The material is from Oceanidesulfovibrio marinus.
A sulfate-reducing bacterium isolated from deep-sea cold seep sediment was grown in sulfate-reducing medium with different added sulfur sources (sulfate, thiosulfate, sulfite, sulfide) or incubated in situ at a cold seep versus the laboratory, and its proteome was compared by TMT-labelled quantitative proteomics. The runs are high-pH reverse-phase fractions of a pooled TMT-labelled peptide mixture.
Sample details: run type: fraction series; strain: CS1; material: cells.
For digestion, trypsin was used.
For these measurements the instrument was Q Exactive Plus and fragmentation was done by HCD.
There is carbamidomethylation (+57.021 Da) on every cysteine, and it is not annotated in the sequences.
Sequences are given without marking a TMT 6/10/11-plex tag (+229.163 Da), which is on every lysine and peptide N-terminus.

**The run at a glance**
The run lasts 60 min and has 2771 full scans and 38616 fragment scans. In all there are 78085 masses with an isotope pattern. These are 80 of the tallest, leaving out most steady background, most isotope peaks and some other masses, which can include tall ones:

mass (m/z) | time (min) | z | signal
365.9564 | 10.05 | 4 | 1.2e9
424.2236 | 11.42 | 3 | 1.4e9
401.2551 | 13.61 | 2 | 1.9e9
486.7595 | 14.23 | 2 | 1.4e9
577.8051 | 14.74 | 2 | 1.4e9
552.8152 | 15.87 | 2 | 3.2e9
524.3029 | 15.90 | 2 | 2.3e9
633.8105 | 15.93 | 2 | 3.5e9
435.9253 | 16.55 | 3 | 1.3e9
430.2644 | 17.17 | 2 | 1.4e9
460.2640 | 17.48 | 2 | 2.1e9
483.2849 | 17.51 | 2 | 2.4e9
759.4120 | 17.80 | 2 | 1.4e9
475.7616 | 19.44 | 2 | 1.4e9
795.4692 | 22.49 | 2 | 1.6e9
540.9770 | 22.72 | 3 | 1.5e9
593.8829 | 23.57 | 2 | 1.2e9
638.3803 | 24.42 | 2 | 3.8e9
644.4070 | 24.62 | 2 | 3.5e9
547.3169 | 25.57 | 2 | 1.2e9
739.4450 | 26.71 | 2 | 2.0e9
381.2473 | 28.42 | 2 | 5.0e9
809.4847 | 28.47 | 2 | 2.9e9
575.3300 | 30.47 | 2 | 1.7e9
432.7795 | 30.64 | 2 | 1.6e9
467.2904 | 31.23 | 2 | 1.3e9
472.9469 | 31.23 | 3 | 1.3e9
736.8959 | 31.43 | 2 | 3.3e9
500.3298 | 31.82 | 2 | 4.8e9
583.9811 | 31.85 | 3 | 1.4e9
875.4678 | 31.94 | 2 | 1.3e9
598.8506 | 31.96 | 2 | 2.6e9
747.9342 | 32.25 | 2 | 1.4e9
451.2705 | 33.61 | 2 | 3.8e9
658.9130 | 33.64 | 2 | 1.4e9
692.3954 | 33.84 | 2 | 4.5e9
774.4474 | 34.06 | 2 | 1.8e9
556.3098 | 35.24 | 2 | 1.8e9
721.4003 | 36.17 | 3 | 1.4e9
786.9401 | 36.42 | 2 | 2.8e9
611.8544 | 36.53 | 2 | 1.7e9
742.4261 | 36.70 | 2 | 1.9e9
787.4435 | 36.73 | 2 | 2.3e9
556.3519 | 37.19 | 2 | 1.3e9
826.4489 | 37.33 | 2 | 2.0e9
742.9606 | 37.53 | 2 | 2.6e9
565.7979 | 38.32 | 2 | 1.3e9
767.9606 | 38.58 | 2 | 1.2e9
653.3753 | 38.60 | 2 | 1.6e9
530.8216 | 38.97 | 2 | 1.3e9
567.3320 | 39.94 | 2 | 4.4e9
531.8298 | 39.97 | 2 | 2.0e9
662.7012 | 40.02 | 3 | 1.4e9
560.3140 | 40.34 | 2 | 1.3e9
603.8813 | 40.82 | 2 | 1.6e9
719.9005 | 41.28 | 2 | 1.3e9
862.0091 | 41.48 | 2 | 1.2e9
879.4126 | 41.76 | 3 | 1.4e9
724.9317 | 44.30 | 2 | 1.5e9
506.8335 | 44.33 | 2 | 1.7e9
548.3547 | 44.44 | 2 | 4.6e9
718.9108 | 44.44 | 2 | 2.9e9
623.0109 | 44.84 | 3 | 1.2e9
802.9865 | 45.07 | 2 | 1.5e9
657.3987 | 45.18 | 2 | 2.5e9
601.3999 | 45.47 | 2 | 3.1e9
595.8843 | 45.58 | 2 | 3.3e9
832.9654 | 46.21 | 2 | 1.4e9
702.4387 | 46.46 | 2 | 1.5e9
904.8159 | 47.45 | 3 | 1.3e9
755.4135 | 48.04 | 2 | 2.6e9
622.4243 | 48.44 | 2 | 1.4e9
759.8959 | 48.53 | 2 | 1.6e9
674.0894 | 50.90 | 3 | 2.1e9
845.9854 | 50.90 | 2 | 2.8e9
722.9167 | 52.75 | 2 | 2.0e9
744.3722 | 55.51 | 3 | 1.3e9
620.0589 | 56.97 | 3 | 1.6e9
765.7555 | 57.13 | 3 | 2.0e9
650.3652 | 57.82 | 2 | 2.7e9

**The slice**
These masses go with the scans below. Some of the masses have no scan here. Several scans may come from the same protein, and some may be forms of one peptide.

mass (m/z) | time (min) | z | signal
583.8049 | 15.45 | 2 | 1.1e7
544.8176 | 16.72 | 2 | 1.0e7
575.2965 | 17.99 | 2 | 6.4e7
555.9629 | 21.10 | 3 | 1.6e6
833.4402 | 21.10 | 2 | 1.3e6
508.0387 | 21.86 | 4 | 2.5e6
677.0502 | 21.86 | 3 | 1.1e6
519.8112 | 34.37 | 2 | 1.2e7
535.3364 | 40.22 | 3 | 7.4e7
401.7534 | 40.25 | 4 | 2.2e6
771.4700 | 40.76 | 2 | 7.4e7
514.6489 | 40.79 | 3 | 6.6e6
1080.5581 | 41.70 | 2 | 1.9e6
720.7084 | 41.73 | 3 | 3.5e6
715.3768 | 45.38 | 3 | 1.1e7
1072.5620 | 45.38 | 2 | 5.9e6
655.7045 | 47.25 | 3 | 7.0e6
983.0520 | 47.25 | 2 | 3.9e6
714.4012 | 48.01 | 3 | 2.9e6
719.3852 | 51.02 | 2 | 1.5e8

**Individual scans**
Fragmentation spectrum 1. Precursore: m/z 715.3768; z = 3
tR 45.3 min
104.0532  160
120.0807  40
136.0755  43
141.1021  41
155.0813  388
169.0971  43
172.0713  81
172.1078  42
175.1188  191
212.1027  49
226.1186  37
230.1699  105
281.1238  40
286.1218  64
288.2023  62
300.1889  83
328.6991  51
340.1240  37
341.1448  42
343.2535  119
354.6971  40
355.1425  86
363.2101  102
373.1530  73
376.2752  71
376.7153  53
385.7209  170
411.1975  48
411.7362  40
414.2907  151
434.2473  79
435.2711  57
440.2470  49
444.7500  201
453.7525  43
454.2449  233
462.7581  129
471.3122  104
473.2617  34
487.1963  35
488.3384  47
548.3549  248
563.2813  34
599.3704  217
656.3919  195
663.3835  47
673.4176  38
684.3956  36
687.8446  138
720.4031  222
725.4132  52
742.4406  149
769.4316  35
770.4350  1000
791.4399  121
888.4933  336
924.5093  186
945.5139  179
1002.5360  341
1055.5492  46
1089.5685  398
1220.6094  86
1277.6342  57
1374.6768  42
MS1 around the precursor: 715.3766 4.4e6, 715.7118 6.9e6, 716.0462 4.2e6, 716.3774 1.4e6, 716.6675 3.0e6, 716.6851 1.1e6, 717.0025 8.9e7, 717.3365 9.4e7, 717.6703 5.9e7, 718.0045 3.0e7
Explained peaks:
| m/z | ion |
|---|---|
| 175.1188 | y(1) +R |
| 288.2023 | y(2) +L |
| 435.2711 | y(3) +F |
| 548.3549 | y(4) +L |
| 663.3835 | y(5) +D |
| 720.4031 | y(6) +G |
| 791.4399 | y(7) +A |
| 888.4933 | y(8) +P |
| 444.7500 | y(8)^2 |
| 945.5139 | y(9) +G |
| 473.2617 | y(9)^2 |
| 1002.5360 | y(10) +G |
| 1089.5685 | y(11) +S |
| 1220.6094 | y(12) +M |
| 1277.6342 | y(13) +G |
| 1374.6768 | y(14) +P |
| 687.8446 | y(14)^2 |
| 343.2535 | b(1) +L |
| 414.2907 | b(2) +A |
| 471.3122 | b(3) +G |
| 599.3704 | b(4) +Q |
| 656.3919 | b(5) +G |
| 770.4350 | b(6) +N |
| 924.5093 | b(8) +PG |
| 1055.5492 | b(9) +M |
| 742.4406 | a(6) |
| 141.1021 | internal PA-CO |
| 155.0813 | internal PG |
| 169.0971 | internal PA |
| 172.0713 | internal GN |
| 212.1027 | internal NP |
| 226.1186 | internal GPA |
| 286.1218 | internal PGM |
| 341.1448 | internal PAGD |
| 373.1530 | internal PGMS |
| 487.1963 | internal PGMSGG |
| 104.0532 | immonium M |
| 120.0807 | immonium F |
| 230.1699 | tag ion |
Peptide candidates:
1. LAGQGNPGMSGGPAGDLFLR, confident, 99%

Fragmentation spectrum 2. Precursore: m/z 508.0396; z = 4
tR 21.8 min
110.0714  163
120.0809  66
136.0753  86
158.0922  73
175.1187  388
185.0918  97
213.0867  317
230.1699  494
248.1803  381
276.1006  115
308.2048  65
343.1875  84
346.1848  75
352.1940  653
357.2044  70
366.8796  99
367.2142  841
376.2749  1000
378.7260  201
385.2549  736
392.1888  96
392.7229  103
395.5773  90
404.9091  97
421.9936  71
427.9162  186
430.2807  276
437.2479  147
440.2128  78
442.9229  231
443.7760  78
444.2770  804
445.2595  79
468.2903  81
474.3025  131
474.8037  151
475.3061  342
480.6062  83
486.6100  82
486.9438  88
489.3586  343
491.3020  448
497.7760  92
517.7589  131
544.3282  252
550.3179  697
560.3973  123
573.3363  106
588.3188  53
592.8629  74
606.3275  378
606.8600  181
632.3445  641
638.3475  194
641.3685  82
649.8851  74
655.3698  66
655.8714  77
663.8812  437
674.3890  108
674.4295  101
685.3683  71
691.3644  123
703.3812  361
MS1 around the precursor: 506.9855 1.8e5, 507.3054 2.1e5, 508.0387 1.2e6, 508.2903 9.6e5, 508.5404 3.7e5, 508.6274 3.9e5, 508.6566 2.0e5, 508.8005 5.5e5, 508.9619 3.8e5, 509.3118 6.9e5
Explained peaks:
| m/z | ion |
|---|---|
| 376.2749 | y(1) +K |
| 491.3020 | y(2) +D |
| 606.3275 | y(3) +D |
| 703.3812 | y(4) +P |
| 352.1940 | y(4)^2 |
| 444.2770 | b(3)^2 +KYH |
| 550.3179 | b(5)^2 +PD |
| 367.2142 | b(5)^3 |
| 606.8600 | b(6)^2 +L |
| 404.9091 | b(6)^3 |
| 663.8812 | b(7)^2 +N |
| 442.9229 | b(7)^3 |
| 588.3188 | y(3)-H2O |
| 685.3683 | y(4)-H2O |
| 343.1875 | y(4)-H2O^2 |
| 655.3698 | b(7)-NH3^2 |
| 185.0918 | internal PD-CO |
| 213.0867 | internal PD |
| 440.2128 | internal PDLN |
| 110.0714 | immonium H |
| 136.0753 | immonium Y |
| 230.1699 | tag ion |
| 655.8714 | b(7)-NH3^2 13C |
Peptide candidates:
1. KYHPDLNPDDK, confident, 99%

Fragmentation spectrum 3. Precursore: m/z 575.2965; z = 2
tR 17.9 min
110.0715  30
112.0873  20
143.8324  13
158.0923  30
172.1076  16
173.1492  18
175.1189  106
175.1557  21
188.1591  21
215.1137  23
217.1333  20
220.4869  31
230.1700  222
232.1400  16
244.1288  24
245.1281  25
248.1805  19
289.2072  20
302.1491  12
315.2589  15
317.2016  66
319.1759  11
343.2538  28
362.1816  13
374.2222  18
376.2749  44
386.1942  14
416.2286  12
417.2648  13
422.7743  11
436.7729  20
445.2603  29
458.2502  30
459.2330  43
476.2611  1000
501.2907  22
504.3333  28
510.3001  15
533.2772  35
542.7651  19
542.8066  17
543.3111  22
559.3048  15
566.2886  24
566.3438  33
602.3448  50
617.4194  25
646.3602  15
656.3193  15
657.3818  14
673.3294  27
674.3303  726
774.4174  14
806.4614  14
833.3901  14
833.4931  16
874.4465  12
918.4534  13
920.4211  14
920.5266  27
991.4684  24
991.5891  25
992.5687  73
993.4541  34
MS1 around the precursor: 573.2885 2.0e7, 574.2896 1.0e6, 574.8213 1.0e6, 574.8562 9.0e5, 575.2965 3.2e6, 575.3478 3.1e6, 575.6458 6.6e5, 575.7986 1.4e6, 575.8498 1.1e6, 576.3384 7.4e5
Explained peaks:
| m/z | ion |
|---|---|
| 175.1189 | y(1) +R |
| 232.1400 | y(2) +G |
| 476.2611 | y(4) +PF |
| 833.3901 | y(9) |
| 317.2016 | b(1) +S |
| 374.2222 | b(2) +G |
| 445.2603 | b(3) +A |
| 559.3048 | b(5) +GG |
| 674.3303 | b(6) +D |
| 918.4534 | b(8) +PF |
| 158.0923 | y(1)-NH3 |
| 215.1137 | y(2)-NH3 |
| 362.1816 | y(3)-NH3 |
| 458.2502 | y(4)-H2O |
| 459.2330 | y(4)-NH3 |
| 656.3193 | b(6)-H2O |
| 289.2072 | a(1) |
| 417.2648 | a(3) |
| 566.2886 | precursor-H2O^2 |
| 217.1333 | internal PF-CO |
| 245.1281 | internal PF |
| 302.1491 | internal PFG |
| 112.0873 | immonium R-NH3 |
| 230.1700 | tag ion |
Peptide candidates:
1. SGAGGDPFGR, confident, 99%
Further peaks fit a co-eluting peptide: SSELGAK/2 at m/z 575.35, with y(1) 376.2749, y(3) 504.3333, b(3) 533.2772, y(4) 617.4194, b(4) 646.3602, b(6) 774.4174, y(6) 833.4931

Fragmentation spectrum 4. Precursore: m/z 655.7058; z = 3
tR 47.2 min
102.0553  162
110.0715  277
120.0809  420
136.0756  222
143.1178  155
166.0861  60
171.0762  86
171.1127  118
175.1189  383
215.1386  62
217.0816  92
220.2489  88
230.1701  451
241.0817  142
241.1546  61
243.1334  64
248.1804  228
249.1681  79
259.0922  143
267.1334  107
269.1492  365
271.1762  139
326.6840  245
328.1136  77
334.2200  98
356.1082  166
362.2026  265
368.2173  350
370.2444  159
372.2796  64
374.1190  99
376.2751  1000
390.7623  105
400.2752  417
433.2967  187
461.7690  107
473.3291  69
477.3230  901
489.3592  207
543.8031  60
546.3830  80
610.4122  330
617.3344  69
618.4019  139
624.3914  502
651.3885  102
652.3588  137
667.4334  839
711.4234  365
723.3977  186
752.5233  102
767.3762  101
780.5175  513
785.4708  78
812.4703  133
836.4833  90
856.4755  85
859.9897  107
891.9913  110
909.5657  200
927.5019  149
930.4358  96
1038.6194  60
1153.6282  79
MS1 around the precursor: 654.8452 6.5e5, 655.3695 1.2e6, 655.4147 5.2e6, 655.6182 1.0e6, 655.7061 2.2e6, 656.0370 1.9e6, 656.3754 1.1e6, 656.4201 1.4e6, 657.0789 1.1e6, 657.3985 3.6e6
Explained peaks:
| m/z | ion |
|---|---|
| 376.2751 | y(1) +K |
| 477.3230 | y(2) +T |
| 624.3914 | y(3) +F |
| 711.4234 | y(4) +S |
| 812.4703 | y(5) +T |
| 927.5019 | y(6) +D |
| 400.2752 | b(2) +GL |
| 610.4122 | b(4) +PI |
| 667.4334 | b(5) +G |
| 780.5175 | b(6) +I |
| 909.5657 | b(7) +E |
| 1153.6282 | b(9) +ED |
| 372.2796 | a(2) |
| 752.5233 | a(6) |
| 143.1178 | internal IG-CO |
| 171.1127 | internal IG |
| 215.1386 | internal IE-CO |
| 217.0816 | internal DT |
| 241.0817 | internal EE-H2O |
| 243.1334 | internal IE |
| 259.0922 | internal EE |
| 356.1082 | internal EED-H2O |
| 374.1190 | internal EED |
| 102.0553 | immonium E |
| 120.0809 | immonium F |
| 230.1701 | tag ion |
Peptide candidates:
1. GLPIGIEEDTSFTK, confident, 99%

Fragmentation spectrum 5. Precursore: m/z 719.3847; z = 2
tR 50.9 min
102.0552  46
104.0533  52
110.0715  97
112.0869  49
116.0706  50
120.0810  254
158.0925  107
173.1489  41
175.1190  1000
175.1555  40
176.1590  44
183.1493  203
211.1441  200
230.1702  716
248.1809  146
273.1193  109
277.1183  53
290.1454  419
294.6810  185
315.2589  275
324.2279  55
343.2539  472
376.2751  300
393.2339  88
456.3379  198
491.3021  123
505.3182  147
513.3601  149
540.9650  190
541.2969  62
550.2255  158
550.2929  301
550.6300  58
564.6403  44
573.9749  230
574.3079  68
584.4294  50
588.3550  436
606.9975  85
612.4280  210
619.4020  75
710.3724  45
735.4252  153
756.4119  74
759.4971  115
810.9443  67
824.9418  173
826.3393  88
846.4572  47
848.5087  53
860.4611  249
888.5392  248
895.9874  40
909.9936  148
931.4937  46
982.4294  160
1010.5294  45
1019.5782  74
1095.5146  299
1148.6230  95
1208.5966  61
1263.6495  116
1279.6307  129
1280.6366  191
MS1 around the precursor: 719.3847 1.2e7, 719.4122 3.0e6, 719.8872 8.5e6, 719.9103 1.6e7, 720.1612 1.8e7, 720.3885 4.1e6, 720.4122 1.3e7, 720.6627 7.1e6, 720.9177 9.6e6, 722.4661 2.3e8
Explained peaks:
| m/z | ion |
|---|---|
| 175.1190 | y(1) +R |
| 290.1454 | y(2) +D |
| 550.2255 | y(4) +ME |
| 826.3393 | y(6) +FE |
| 982.4294 | y(8) +GV |
| 1095.5146 | y(9) +L |
| 343.2539 | b(1) +I |
| 456.3379 | b(2) +L |
| 513.3601 | b(3) +G |
| 612.4280 | b(4) +V |
| 759.4971 | b(5) +F |
| 888.5392 | b(6) +E |
| 1019.5782 | b(7) +M |
| 1148.6230 | b(8) +E |
| 1263.6495 | b(9) +D |
| 158.0925 | y(1)-NH3 |
| 273.1193 | y(2)-NH3 |
| 315.2589 | a(1) |
| 584.4294 | a(4) |
| 710.3724 | precursor-H2O^2 |
| 277.1183 | internal FE |
| 102.0552 | immonium E |
| 104.0533 | immonium M |
| 112.0869 | immonium R-NH3 |
| 120.0810 | immonium F |
| 230.1702 | tag ion |
Peptide candidates:
1. ILGVFEMEDR, confident, 99%

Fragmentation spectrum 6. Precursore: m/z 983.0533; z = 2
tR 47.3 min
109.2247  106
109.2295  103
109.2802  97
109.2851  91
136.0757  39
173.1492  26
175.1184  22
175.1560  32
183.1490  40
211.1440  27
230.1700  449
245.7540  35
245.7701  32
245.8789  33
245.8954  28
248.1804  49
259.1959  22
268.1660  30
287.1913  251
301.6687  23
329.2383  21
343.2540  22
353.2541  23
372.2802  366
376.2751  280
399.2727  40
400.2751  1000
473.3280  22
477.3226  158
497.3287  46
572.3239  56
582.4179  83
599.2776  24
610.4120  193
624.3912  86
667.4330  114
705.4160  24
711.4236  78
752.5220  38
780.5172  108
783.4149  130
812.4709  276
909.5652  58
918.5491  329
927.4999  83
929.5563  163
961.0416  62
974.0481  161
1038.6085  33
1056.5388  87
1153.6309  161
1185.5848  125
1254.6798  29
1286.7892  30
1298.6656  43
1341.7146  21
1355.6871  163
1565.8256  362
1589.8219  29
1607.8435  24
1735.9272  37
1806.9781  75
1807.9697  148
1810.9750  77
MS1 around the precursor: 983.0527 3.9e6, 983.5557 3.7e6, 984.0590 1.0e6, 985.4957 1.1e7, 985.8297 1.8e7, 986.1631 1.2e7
Same neutral mass as scan 4, at another charge and at about the same time. Recurring here: scan 4's b(7), b(9), y(1), y(2), y(3), y(4), y(5) and y(6).
Explained peaks:
| m/z | ion |
|---|---|
| 376.2751 | y(1) +K |
| 477.3226 | y(2) +T |
| 624.3912 | y(3) +F |
| 711.4236 | y(4) +S |
| 812.4709 | y(5) +T |
| 927.4999 | y(6) +D |
| 1056.5388 | y(7) +E |
| 1185.5848 | y(8) +E |
| 1298.6656 | y(9) +I |
| 1355.6871 | y(10) +G |
| 1565.8256 | y(12) +PI |
| 783.4149 | y(12)^2 |
| 287.1913 | b(1) +G |
| 400.2751 | b(2) +L |
| 497.3287 | b(3) +P |
| 610.4120 | b(4) +I |
| 667.4330 | b(5) +G |
| 780.5172 | b(6) +I |
| 909.5652 | b(7) +E |
| 1038.6085 | b(8) +E |
| 1153.6309 | b(9) +D |
| 1254.6798 | b(10) +T |
| 1341.7146 | b(11) +S |
| 1589.8219 | b(13) +FT |
| 259.1959 | a(1) |
| 372.2802 | a(2) |
| 582.4179 | a(4) |
| 752.5220 | a(6) |
| 974.0481 | precursor-H2O^2 |
| 183.1490 | internal LP-CO |
| 211.1440 | internal LP |
| 268.1660 | internal PIG |
| 230.1700 | tag ion |
Peptide candidates:
1. GLPIGIEEDTSFTK, confident, 99%

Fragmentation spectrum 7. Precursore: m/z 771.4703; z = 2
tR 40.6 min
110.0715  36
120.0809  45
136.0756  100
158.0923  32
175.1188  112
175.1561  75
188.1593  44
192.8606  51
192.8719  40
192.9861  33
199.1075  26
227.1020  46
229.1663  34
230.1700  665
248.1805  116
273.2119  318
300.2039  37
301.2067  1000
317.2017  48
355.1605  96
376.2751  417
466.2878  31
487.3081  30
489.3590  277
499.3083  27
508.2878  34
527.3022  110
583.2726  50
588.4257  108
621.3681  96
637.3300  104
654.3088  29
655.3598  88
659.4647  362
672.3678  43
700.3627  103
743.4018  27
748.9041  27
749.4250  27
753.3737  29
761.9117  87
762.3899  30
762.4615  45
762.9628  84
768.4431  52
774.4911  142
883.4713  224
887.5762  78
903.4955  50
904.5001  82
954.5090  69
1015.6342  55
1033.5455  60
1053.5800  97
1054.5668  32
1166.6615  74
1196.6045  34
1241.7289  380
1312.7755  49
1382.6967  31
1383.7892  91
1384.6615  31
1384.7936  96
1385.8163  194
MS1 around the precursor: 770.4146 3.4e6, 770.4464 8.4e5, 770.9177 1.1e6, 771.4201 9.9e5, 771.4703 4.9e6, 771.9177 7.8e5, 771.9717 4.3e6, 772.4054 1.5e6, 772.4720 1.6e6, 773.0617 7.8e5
Explained peaks:
| m/z | ion |
|---|---|
| 376.2751 | y(1) +K |
| 489.3590 | y(2) +L |
| 588.4257 | y(3) +V |
| 659.4647 | y(4) +A |
| 774.4911 | y(5) +D |
| 887.5762 | y(6) +L |
| 1015.6342 | y(7) +Q |
| 1241.7289 | y(9) +PE |
| 621.3681 | y(9)^2 |
| 301.2067 | b(1) +A |
| 527.3022 | b(3) +PE |
| 655.3598 | b(4) +Q |
| 768.4431 | b(5) +L |
| 883.4713 | b(6) +D |
| 954.5090 | b(7) +A |
| 1053.5800 | b(8) +V |
| 1166.6615 | b(9) +L |
| 273.2119 | a(1) |
| 499.3083 | a(3) |
| 762.4615 | precursor-H2O^2 |
| 199.1075 | internal PE-CO |
| 227.1020 | internal PE |
| 355.1605 | internal PEQ |
| 583.2726 | internal PEQLD |
| 654.3088 | internal PEQLDA |
| 230.1700 | tag ion |
Peptide candidates:
1. APEQLDAVLK, confident, 99%
Further peaks fit a co-eluting peptide: SGLTSLDEYIGR/2 at m/z 770.42, with y(1) 175.1188, b(3) 487.3081, y(4) 508.2878, y(5) 637.3300, b(7) 903.4955

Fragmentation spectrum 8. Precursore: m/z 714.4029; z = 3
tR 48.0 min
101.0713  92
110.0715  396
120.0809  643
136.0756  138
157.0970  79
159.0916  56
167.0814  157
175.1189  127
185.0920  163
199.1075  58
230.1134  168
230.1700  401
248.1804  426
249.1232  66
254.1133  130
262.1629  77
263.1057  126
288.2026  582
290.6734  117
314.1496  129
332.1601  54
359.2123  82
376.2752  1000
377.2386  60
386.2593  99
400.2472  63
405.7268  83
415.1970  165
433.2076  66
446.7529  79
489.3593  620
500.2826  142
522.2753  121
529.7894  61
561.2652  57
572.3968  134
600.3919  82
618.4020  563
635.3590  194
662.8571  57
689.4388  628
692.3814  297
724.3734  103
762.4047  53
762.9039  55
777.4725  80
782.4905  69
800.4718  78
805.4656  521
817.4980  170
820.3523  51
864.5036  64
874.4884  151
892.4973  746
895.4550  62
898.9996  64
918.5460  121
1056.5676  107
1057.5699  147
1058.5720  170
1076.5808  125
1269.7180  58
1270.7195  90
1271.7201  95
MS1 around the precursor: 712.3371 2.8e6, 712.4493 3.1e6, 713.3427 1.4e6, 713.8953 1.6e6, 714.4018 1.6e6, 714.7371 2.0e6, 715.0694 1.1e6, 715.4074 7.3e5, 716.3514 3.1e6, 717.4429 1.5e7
Explained peaks:
| m/z | ion |
|---|---|
| 376.2752 | y(1) +K |
| 489.3593 | y(2) +I |
| 618.4020 | y(3) +E |
| 689.4388 | y(4) +A |
| 817.4980 | y(5) +Q |
| 918.5460 | y(6) +T |
| 359.2123 | b(1) +E |
| 522.2753 | b(2) +Y |
| 635.3590 | b(3) +L |
| 692.3814 | b(4) +G |
| 805.4656 | b(5) +L |
| 892.4973 | b(6) +S |
| 1076.5808 | b(8) +PS |
| 600.3919 | y(3)-H2O |
| 800.4718 | y(5)-NH3 |
| 400.2472 | y(5)-H2O^2 |
| 874.4884 | b(6)-H2O |
| 1058.5720 | b(8)-H2O |
| 777.4725 | a(5) |
| 864.5036 | a(6) |
| 157.0970 | internal SP-CO |
| 167.0814 | internal SP-H2O |
| 185.0920 | internal SP |
| 230.1134 | internal TQ |
| 249.1232 | internal FT |
| 314.1496 | internal PSF-H2O |
| 332.1601 | internal PSF |
| 433.2076 | internal PSFT |
| 561.2652 | internal PSFTQ |
| 101.0713 | immonium Q |
| 120.0809 | immonium F |
| 136.0756 | immonium Y |
| 230.1700 | tag ion |
Peptide candidates:
1. EYLGLSPSFTQAEIK, confident, 99%

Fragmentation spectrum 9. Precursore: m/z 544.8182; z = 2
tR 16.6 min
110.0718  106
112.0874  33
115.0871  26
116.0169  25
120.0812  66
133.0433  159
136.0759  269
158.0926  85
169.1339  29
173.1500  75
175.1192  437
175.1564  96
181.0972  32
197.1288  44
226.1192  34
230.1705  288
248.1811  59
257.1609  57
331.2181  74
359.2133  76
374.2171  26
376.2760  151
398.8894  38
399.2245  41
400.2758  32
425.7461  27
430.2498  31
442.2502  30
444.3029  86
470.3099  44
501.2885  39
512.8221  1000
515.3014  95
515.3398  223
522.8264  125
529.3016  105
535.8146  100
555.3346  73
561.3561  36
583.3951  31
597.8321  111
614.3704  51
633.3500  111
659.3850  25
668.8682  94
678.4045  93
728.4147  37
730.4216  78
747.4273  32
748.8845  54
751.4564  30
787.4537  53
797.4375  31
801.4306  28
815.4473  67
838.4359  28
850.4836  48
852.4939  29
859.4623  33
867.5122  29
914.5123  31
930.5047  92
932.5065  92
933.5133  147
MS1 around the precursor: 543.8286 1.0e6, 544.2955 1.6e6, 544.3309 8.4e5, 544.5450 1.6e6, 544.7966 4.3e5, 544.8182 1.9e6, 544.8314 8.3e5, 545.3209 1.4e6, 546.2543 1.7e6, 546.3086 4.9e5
Explained peaks:
| m/z | ion |
|---|---|
| 175.1192 | y(1) +R |
| 659.3850 | y(7) |
| 730.4216 | y(8) +A |
| 359.2133 | b(1) +E |
| 430.2498 | b(2) +A |
| 501.2885 | b(3) +A |
| 614.3704 | b(4) +L |
| 728.4147 | b(6) +GG |
| 815.4473 | b(7) +S |
| 914.5123 | b(8) +V |
| 158.0926 | y(1)-NH3 |
| 257.1609 | y(2)-NH3 |
| 797.4375 | b(7)-H2O |
| 331.2181 | a(1) |
| 787.4537 | a(7) |
| 535.8146 | precursor-H2O^2 |
| 112.0874 | immonium R-NH3 |
| 230.1705 | tag ion |
Peptide candidates:
1. EAALGGSVR, confident, 99%

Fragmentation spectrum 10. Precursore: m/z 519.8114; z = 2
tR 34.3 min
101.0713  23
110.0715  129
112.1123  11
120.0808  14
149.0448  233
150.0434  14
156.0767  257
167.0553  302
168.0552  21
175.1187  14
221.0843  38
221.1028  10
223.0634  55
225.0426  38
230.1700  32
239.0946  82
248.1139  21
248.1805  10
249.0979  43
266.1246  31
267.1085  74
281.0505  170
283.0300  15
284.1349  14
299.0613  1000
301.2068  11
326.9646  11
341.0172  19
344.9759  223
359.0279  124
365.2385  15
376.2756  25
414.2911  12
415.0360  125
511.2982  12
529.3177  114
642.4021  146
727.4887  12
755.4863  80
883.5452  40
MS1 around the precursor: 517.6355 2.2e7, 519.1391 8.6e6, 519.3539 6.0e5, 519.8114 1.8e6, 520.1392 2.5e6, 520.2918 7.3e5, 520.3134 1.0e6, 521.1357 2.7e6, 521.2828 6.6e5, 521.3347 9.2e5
Explained peaks:
| m/z | ion |
|---|---|
| 156.0767 | y(1) +H |
| 284.1349 | y(2) +Q |
| 301.2068 | b(1) +A |
| 414.2911 | b(2) +L |
| 529.3177 | b(3) +D |
| 642.4021 | b(4) +L |
| 755.4863 | b(5) +I |
| 883.5452 | b(6) +Q |
| 266.1246 | y(2)-H2O |
| 267.1085 | y(2)-NH3 |
| 727.4887 | a(5) |
| 511.2982 | precursor-NH3^2 |
| 101.0713 | immonium Q |
| 110.0715 | immonium H |
| 230.1700 | tag ion |
Peptide candidates:
1. ALDLIQH, confident, 99%

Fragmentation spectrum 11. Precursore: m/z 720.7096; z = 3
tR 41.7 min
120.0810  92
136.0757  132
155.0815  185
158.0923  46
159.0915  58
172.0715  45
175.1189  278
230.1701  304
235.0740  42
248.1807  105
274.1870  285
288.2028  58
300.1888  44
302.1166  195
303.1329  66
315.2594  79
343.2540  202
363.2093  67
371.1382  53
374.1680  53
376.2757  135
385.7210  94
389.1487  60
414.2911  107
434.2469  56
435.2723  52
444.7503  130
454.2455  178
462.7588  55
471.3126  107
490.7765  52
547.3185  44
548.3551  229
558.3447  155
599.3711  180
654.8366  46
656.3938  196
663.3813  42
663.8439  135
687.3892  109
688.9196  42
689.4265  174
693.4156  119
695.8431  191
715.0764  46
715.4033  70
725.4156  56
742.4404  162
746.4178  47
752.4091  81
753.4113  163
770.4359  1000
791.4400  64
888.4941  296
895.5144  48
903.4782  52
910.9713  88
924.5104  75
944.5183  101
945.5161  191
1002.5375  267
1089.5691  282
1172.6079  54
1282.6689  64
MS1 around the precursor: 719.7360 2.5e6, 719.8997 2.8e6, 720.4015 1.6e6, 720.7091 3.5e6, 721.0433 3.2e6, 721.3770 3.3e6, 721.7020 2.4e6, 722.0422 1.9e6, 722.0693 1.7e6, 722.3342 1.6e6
Against scan 1, the neutral mass is about 16.00 Da heavier. Shared peaks include scan 1's y(4), y(5), y(7), y(8), y(8)^2, y(9), y(10) and y(11). Shifted by that mass, divided by the ion's charge: scan 1's y(14)^2 to 695.8431.
Explained peaks:
| m/z | ion |
|---|---|
| 175.1189 | y(1) +R |
| 288.2028 | y(2) +L |
| 435.2723 | y(3) +F |
| 548.3551 | y(4) +L |
| 663.3813 | y(5) +D |
| 791.4400 | y(7) +AG |
| 888.4941 | y(8) +P |
| 444.7503 | y(8)^2 |
| 945.5161 | y(9) +G |
| 1002.5375 | y(10) +G |
| 1089.5691 | y(11) +S |
| 695.8431 | y(14)^2 +PGM[+15.9949] |
| 343.2540 | b(1) +L |
| 414.2911 | b(2) +A |
| 471.3126 | b(3) +G |
| 599.3711 | b(4) +Q |
| 656.3938 | b(5) +G |
| 770.4359 | b(6) +N |
| 924.5104 | b(8) +PG |
| 158.0923 | y(1)-NH3 |
| 1172.6079 | y(12)-CH4SO |
| 663.8439 | y(14)-CH4SO^2 |
| 753.4113 | b(6)-NH3 |
| 315.2594 | a(1) |
| 742.4404 | a(6) |
| 155.0815 | internal PG |
| 172.0715 | internal GN |
| 235.0740 | internal M[+15.9949]S |
| 302.1166 | internal PGM[+15.9949] |
| 389.1487 | internal PGM[+15.9949]S |
| 120.0810 | immonium F |
| 230.1701 | tag ion |
Peptide candidates:
1. LAGQGNPGM[+15.9949]SGGPAGDLFLR, confident, 99%

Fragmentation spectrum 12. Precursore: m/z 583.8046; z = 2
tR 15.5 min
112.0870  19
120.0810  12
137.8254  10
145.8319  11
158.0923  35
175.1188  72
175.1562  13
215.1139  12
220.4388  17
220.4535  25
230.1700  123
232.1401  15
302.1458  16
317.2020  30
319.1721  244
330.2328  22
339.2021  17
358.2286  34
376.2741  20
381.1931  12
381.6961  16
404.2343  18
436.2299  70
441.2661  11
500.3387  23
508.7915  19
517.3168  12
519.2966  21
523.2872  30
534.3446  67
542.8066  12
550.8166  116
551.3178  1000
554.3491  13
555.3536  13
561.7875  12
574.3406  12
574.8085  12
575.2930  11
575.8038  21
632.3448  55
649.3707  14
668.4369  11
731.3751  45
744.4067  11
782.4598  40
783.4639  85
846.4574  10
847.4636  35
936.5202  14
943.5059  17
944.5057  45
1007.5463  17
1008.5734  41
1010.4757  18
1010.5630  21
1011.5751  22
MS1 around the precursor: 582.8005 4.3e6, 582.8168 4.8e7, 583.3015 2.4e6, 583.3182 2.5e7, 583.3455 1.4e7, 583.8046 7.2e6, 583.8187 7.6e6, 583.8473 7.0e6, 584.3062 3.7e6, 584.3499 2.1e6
Explained peaks:
| m/z | ion |
|---|---|
| 175.1188 | y(1) +R |
| 436.2299 | y(3) +FN |
| 317.2020 | b(1) +S |
| 519.2966 | b(3) +TT |
| 731.3751 | b(5) +PD |
| 158.0923 | y(1)-NH3 |
| 575.2930 | precursor-NH3^2 |
| 112.0870 | immonium R-NH3 |
| 120.0810 | immonium F |
| 230.1700 | tag ion |
Peptide candidates:
1. STTPDFNR, fairly confident, 90%
Further peaks fit a co-eluting peptide: SSIDSAK/2 at m/z 583.35, with y(1) 376.2741, b(2) 404.2343, b(3) 517.3168, y(3) 534.3446, b(4) 632.3448, y(4) 649.3707

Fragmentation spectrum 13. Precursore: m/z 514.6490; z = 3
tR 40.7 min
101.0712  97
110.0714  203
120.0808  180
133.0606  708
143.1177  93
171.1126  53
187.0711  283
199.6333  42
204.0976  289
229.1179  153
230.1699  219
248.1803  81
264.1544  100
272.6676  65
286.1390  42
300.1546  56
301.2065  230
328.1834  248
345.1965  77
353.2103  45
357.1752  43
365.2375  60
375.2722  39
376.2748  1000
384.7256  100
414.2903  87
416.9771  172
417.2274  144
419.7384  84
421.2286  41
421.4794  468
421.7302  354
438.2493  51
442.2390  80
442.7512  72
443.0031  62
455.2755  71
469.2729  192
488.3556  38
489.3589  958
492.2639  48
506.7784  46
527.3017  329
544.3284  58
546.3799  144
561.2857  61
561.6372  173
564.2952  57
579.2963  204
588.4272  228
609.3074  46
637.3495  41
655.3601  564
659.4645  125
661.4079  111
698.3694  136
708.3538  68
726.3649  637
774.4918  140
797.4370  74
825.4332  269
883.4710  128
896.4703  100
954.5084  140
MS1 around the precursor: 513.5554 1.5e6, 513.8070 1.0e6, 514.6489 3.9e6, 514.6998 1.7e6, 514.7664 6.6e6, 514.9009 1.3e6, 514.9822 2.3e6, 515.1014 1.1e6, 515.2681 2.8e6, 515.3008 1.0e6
The same neutral mass as scan 7, in a different charge state and at about the same time. Recurring here: scan 7's b(4), b(6), b(7), y(1), y(2), y(3), y(4) and y(5).
Explained peaks:
| m/z | ion |
|---|---|
| 376.2748 | y(1) +K |
| 489.3589 | y(2) +L |
| 588.4272 | y(3) +V |
| 659.4645 | y(4) +A |
| 774.4918 | y(5) +D |
| 301.2065 | b(1) +A |
| 527.3017 | b(3) +PE |
| 655.3601 | b(4) +Q |
| 883.4710 | b(6) +LD |
| 954.5084 | b(7) +A |
| 637.3495 | b(4)-H2O |
| 286.1390 | internal DAV |
| 300.1546 | internal LDA |
| 357.1752 | internal QLD |
| 101.0712 | immonium Q |
| 230.1699 | tag ion |
Peptide candidates:
1. APEQLDAVLK, confident, 99%

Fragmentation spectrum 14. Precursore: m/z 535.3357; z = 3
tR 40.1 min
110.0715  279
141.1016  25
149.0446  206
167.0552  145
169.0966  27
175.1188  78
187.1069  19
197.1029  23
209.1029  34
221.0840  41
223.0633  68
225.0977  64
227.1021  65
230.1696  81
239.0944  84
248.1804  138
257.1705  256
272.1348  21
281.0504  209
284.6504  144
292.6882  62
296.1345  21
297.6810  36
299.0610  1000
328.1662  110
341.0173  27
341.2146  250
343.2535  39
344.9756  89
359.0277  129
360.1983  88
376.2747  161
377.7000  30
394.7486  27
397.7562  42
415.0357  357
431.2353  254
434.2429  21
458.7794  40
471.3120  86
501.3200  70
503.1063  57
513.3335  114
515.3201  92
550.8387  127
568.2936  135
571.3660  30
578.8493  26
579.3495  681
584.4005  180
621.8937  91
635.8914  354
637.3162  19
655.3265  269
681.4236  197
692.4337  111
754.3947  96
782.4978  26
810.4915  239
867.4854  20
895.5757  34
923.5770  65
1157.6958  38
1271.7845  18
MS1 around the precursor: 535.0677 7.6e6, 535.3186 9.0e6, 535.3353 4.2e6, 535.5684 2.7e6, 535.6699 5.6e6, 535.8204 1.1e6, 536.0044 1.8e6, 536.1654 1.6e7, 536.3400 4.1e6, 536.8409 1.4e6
Explained peaks:
| m/z | ion |
|---|---|
| 376.2747 | y(1) +K |
| 513.3335 | y(2) +H |
| 257.1705 | y(2)^2 |
| 292.6882 | y(3)^2 +A |
| 681.4236 | y(4) +P |
| 341.2146 | y(4)^2 |
| 397.7562 | y(5)^2 +I |
| 343.2535 | b(1) +I |
| 471.3120 | b(2) +Q |
| 584.4005 | b(3) +L |
| 810.4915 | b(5) +PE |
| 923.5770 | b(6) +I |
| 782.4978 | a(5) |
| 895.5757 | a(6) |
| 110.0715 | immonium H |
| 230.1696 | tag ion |
Peptide candidates:
1. IQLPEIPAHK, confident, 99%

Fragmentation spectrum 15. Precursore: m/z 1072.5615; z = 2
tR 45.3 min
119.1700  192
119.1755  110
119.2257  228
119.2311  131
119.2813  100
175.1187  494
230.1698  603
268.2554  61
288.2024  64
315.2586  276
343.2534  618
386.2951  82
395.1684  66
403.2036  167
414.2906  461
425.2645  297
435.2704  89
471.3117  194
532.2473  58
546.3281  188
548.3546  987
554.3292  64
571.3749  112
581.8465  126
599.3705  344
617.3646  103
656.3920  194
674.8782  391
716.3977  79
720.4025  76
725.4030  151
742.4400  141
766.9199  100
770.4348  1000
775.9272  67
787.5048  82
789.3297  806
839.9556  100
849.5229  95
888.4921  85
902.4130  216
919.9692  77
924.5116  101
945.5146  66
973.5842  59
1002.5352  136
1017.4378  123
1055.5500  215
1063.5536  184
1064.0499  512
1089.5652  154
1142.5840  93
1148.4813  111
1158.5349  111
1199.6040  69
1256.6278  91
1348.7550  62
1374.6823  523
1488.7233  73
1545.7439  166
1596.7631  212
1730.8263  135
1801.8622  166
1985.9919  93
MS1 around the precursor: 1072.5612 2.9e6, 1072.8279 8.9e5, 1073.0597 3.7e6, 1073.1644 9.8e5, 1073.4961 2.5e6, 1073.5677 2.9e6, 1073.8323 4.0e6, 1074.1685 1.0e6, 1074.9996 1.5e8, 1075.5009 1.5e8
Same neutral mass as scan 1, at another charge and at about the same time. The peaks in common include scan 1's y(3), y(4), y(6), y(8), y(9), y(10), y(11) and y(14).
Explained peaks:
| m/z | ion |
|---|---|
| 175.1187 | y(1) +R |
| 288.2024 | y(2) +L |
| 435.2704 | y(3) +F |
| 548.3546 | y(4) +L |
| 720.4025 | y(6) +GD |
| 888.4921 | y(8) +PA |
| 945.5146 | y(9) +G |
| 1002.5352 | y(10) +G |
| 1089.5652 | y(11) +S |
| 1374.6823 | y(14) +PGM |
| 1488.7233 | y(15) +N |
| 1545.7439 | y(16) +G |
| 1730.8263 | y(18) +GQ |
| 1801.8622 | y(19) +A |
| 343.2534 | b(1) +L |
| 414.2906 | b(2) +A |
| 471.3117 | b(3) +G |
| 599.3705 | b(4) +Q |
| 656.3920 | b(5) +G |
| 770.4348 | b(6) +N |
| 924.5116 | b(8) +PG |
| 1055.5500 | b(9) +M |
| 1142.5840 | b(10) +S |
| 1199.6040 | b(11) +G |
| 1256.6278 | b(12) +G |
| 1596.7631 | b(16) |
| 315.2586 | a(1) |
| 386.2951 | a(2) |
| 571.3749 | a(4) |
| 742.4400 | a(6) |
| 1063.5536 | precursor-H2O^2 |
| 1064.0499 | precursor-NH3^2 |
| 230.1698 | tag ion |
Peptide candidates:
1. LAGQGNPGMSGGPAGDLFLR, confident, 99%

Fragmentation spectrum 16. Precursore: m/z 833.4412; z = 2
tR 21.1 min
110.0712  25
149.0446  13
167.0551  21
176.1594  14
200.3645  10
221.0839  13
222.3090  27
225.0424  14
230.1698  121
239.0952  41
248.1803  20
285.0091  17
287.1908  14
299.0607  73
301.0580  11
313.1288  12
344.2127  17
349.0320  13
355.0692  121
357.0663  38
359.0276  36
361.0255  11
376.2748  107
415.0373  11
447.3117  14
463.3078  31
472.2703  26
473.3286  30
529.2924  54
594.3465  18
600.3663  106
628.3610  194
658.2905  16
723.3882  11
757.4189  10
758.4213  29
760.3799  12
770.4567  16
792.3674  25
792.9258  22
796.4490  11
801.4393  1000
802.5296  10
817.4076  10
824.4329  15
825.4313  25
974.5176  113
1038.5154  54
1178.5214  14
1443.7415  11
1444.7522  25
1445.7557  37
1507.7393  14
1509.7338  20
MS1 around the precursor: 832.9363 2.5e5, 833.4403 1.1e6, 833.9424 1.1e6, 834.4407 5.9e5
Explained peaks:
| m/z | ion |
|---|---|
| 376.2748 | y(1) +K |
| 463.3078 | y(2) +S |
| 594.3465 | y(3) +M |
| 723.3882 | y(4) +E |
| 1038.5154 | y(7) +PAM[+15.9949] |
| 287.1908 | b(1) +G |
| 344.2127 | b(2) +G |
| 472.2703 | b(3) +Q |
| 529.2924 | b(4) +G |
| 628.3610 | b(5) +V |
| 796.4490 | b(7) +PA |
| 974.5176 | y(7)-CH4SO |
| 600.3663 | a(5) |
| 801.4393 | precursor-CH4SO^2 |
| 824.4329 | precursor-H2O^2 |
| 230.1698 | tag ion |
Peptide candidates:
1. GGQGVPAM[+15.9949]EMSK, confident, 99%

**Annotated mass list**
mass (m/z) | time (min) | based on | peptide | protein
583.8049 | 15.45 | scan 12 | STTPDFNR | metE
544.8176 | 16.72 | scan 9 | EAALGGSVR | J domain-containing protein (A0A6P1ZGH8)
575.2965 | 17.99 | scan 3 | SGAGGDPFGR | J domain-containing protein (A0A6P1ZGH8)
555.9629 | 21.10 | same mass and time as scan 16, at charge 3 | GGQGVPAM[+15.9949]EMSK | metE
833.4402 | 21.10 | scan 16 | GGQGVPAM[+15.9949]EMSK | metE
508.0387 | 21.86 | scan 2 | KYHPDLNPDDK | J domain-containing protein (A0A6P1ZGH8)
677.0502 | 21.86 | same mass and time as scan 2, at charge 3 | KYHPDLNPDDK | J domain-containing protein (A0A6P1ZGH8)
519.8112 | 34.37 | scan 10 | ALDLIQH | metE
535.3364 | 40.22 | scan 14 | IQLPEIPAHK | ParB/Sulfiredoxin domain-containing protein (A0ABX6NI30)
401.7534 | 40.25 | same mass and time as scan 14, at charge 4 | IQLPEIPAHK | ParB/Sulfiredoxin domain-containing protein (A0ABX6NI30)
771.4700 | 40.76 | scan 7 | APEQLDAVLK | metE
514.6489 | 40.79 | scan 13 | APEQLDAVLK | metE
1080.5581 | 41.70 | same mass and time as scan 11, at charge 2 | LAGQGNPGM[+15.9949]SGGPAGDLFLR | J domain-containing protein (A0A6P1ZGH8)
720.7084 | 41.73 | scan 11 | LAGQGNPGM[+15.9949]SGGPAGDLFLR | J domain-containing protein (A0A6P1ZGH8)
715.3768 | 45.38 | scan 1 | LAGQGNPGMSGGPAGDLFLR | J domain-containing protein (A0A6P1ZGH8)
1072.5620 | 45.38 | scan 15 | LAGQGNPGMSGGPAGDLFLR | J domain-containing protein (A0A6P1ZGH8)
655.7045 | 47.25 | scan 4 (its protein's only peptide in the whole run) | GLPIGIEEDTSFTK | GAF domain-containing protein (A0ABX6NII2) (rests on one peptide)
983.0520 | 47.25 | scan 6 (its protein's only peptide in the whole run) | GLPIGIEEDTSFTK | GAF domain-containing protein (A0ABX6NII2) (rests on one peptide)
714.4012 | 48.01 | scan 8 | EYLGLSPSFTQAEIK | ParB/Sulfiredoxin domain-containing protein (A0ABX6NI30)
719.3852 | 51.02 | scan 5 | ILGVFEMEDR | ParB/Sulfiredoxin domain-containing protein (A0ABX6NI30)

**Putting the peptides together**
- Scans 1, 2, 3, 9, 11 and 15: 4 peptides of J domain-containing protein (DQK91_14940, A0A6P1ZGH8). These scans cover residues 31-41, 133-142, 206-225 and 251-259 of its 330 residues.
- Scans 5, 8 and 14: 3 peptides of ParB/Sulfiredoxin domain-containing protein (E8L03_15305, A0ABX6NI30). These scans cover residues 109-118, 200-209 and 231-245 of its 375 residues.
- Scans 7, 10, 12, 13 and 16: 4 peptides of 5-methyltetrahydropteroyltriglutamate--homocysteine methyltransferase (metE, A0ABX6NJU3). These scans cover residues 100-111, 167-174, 265-274 and 300-306 of its 762 residues.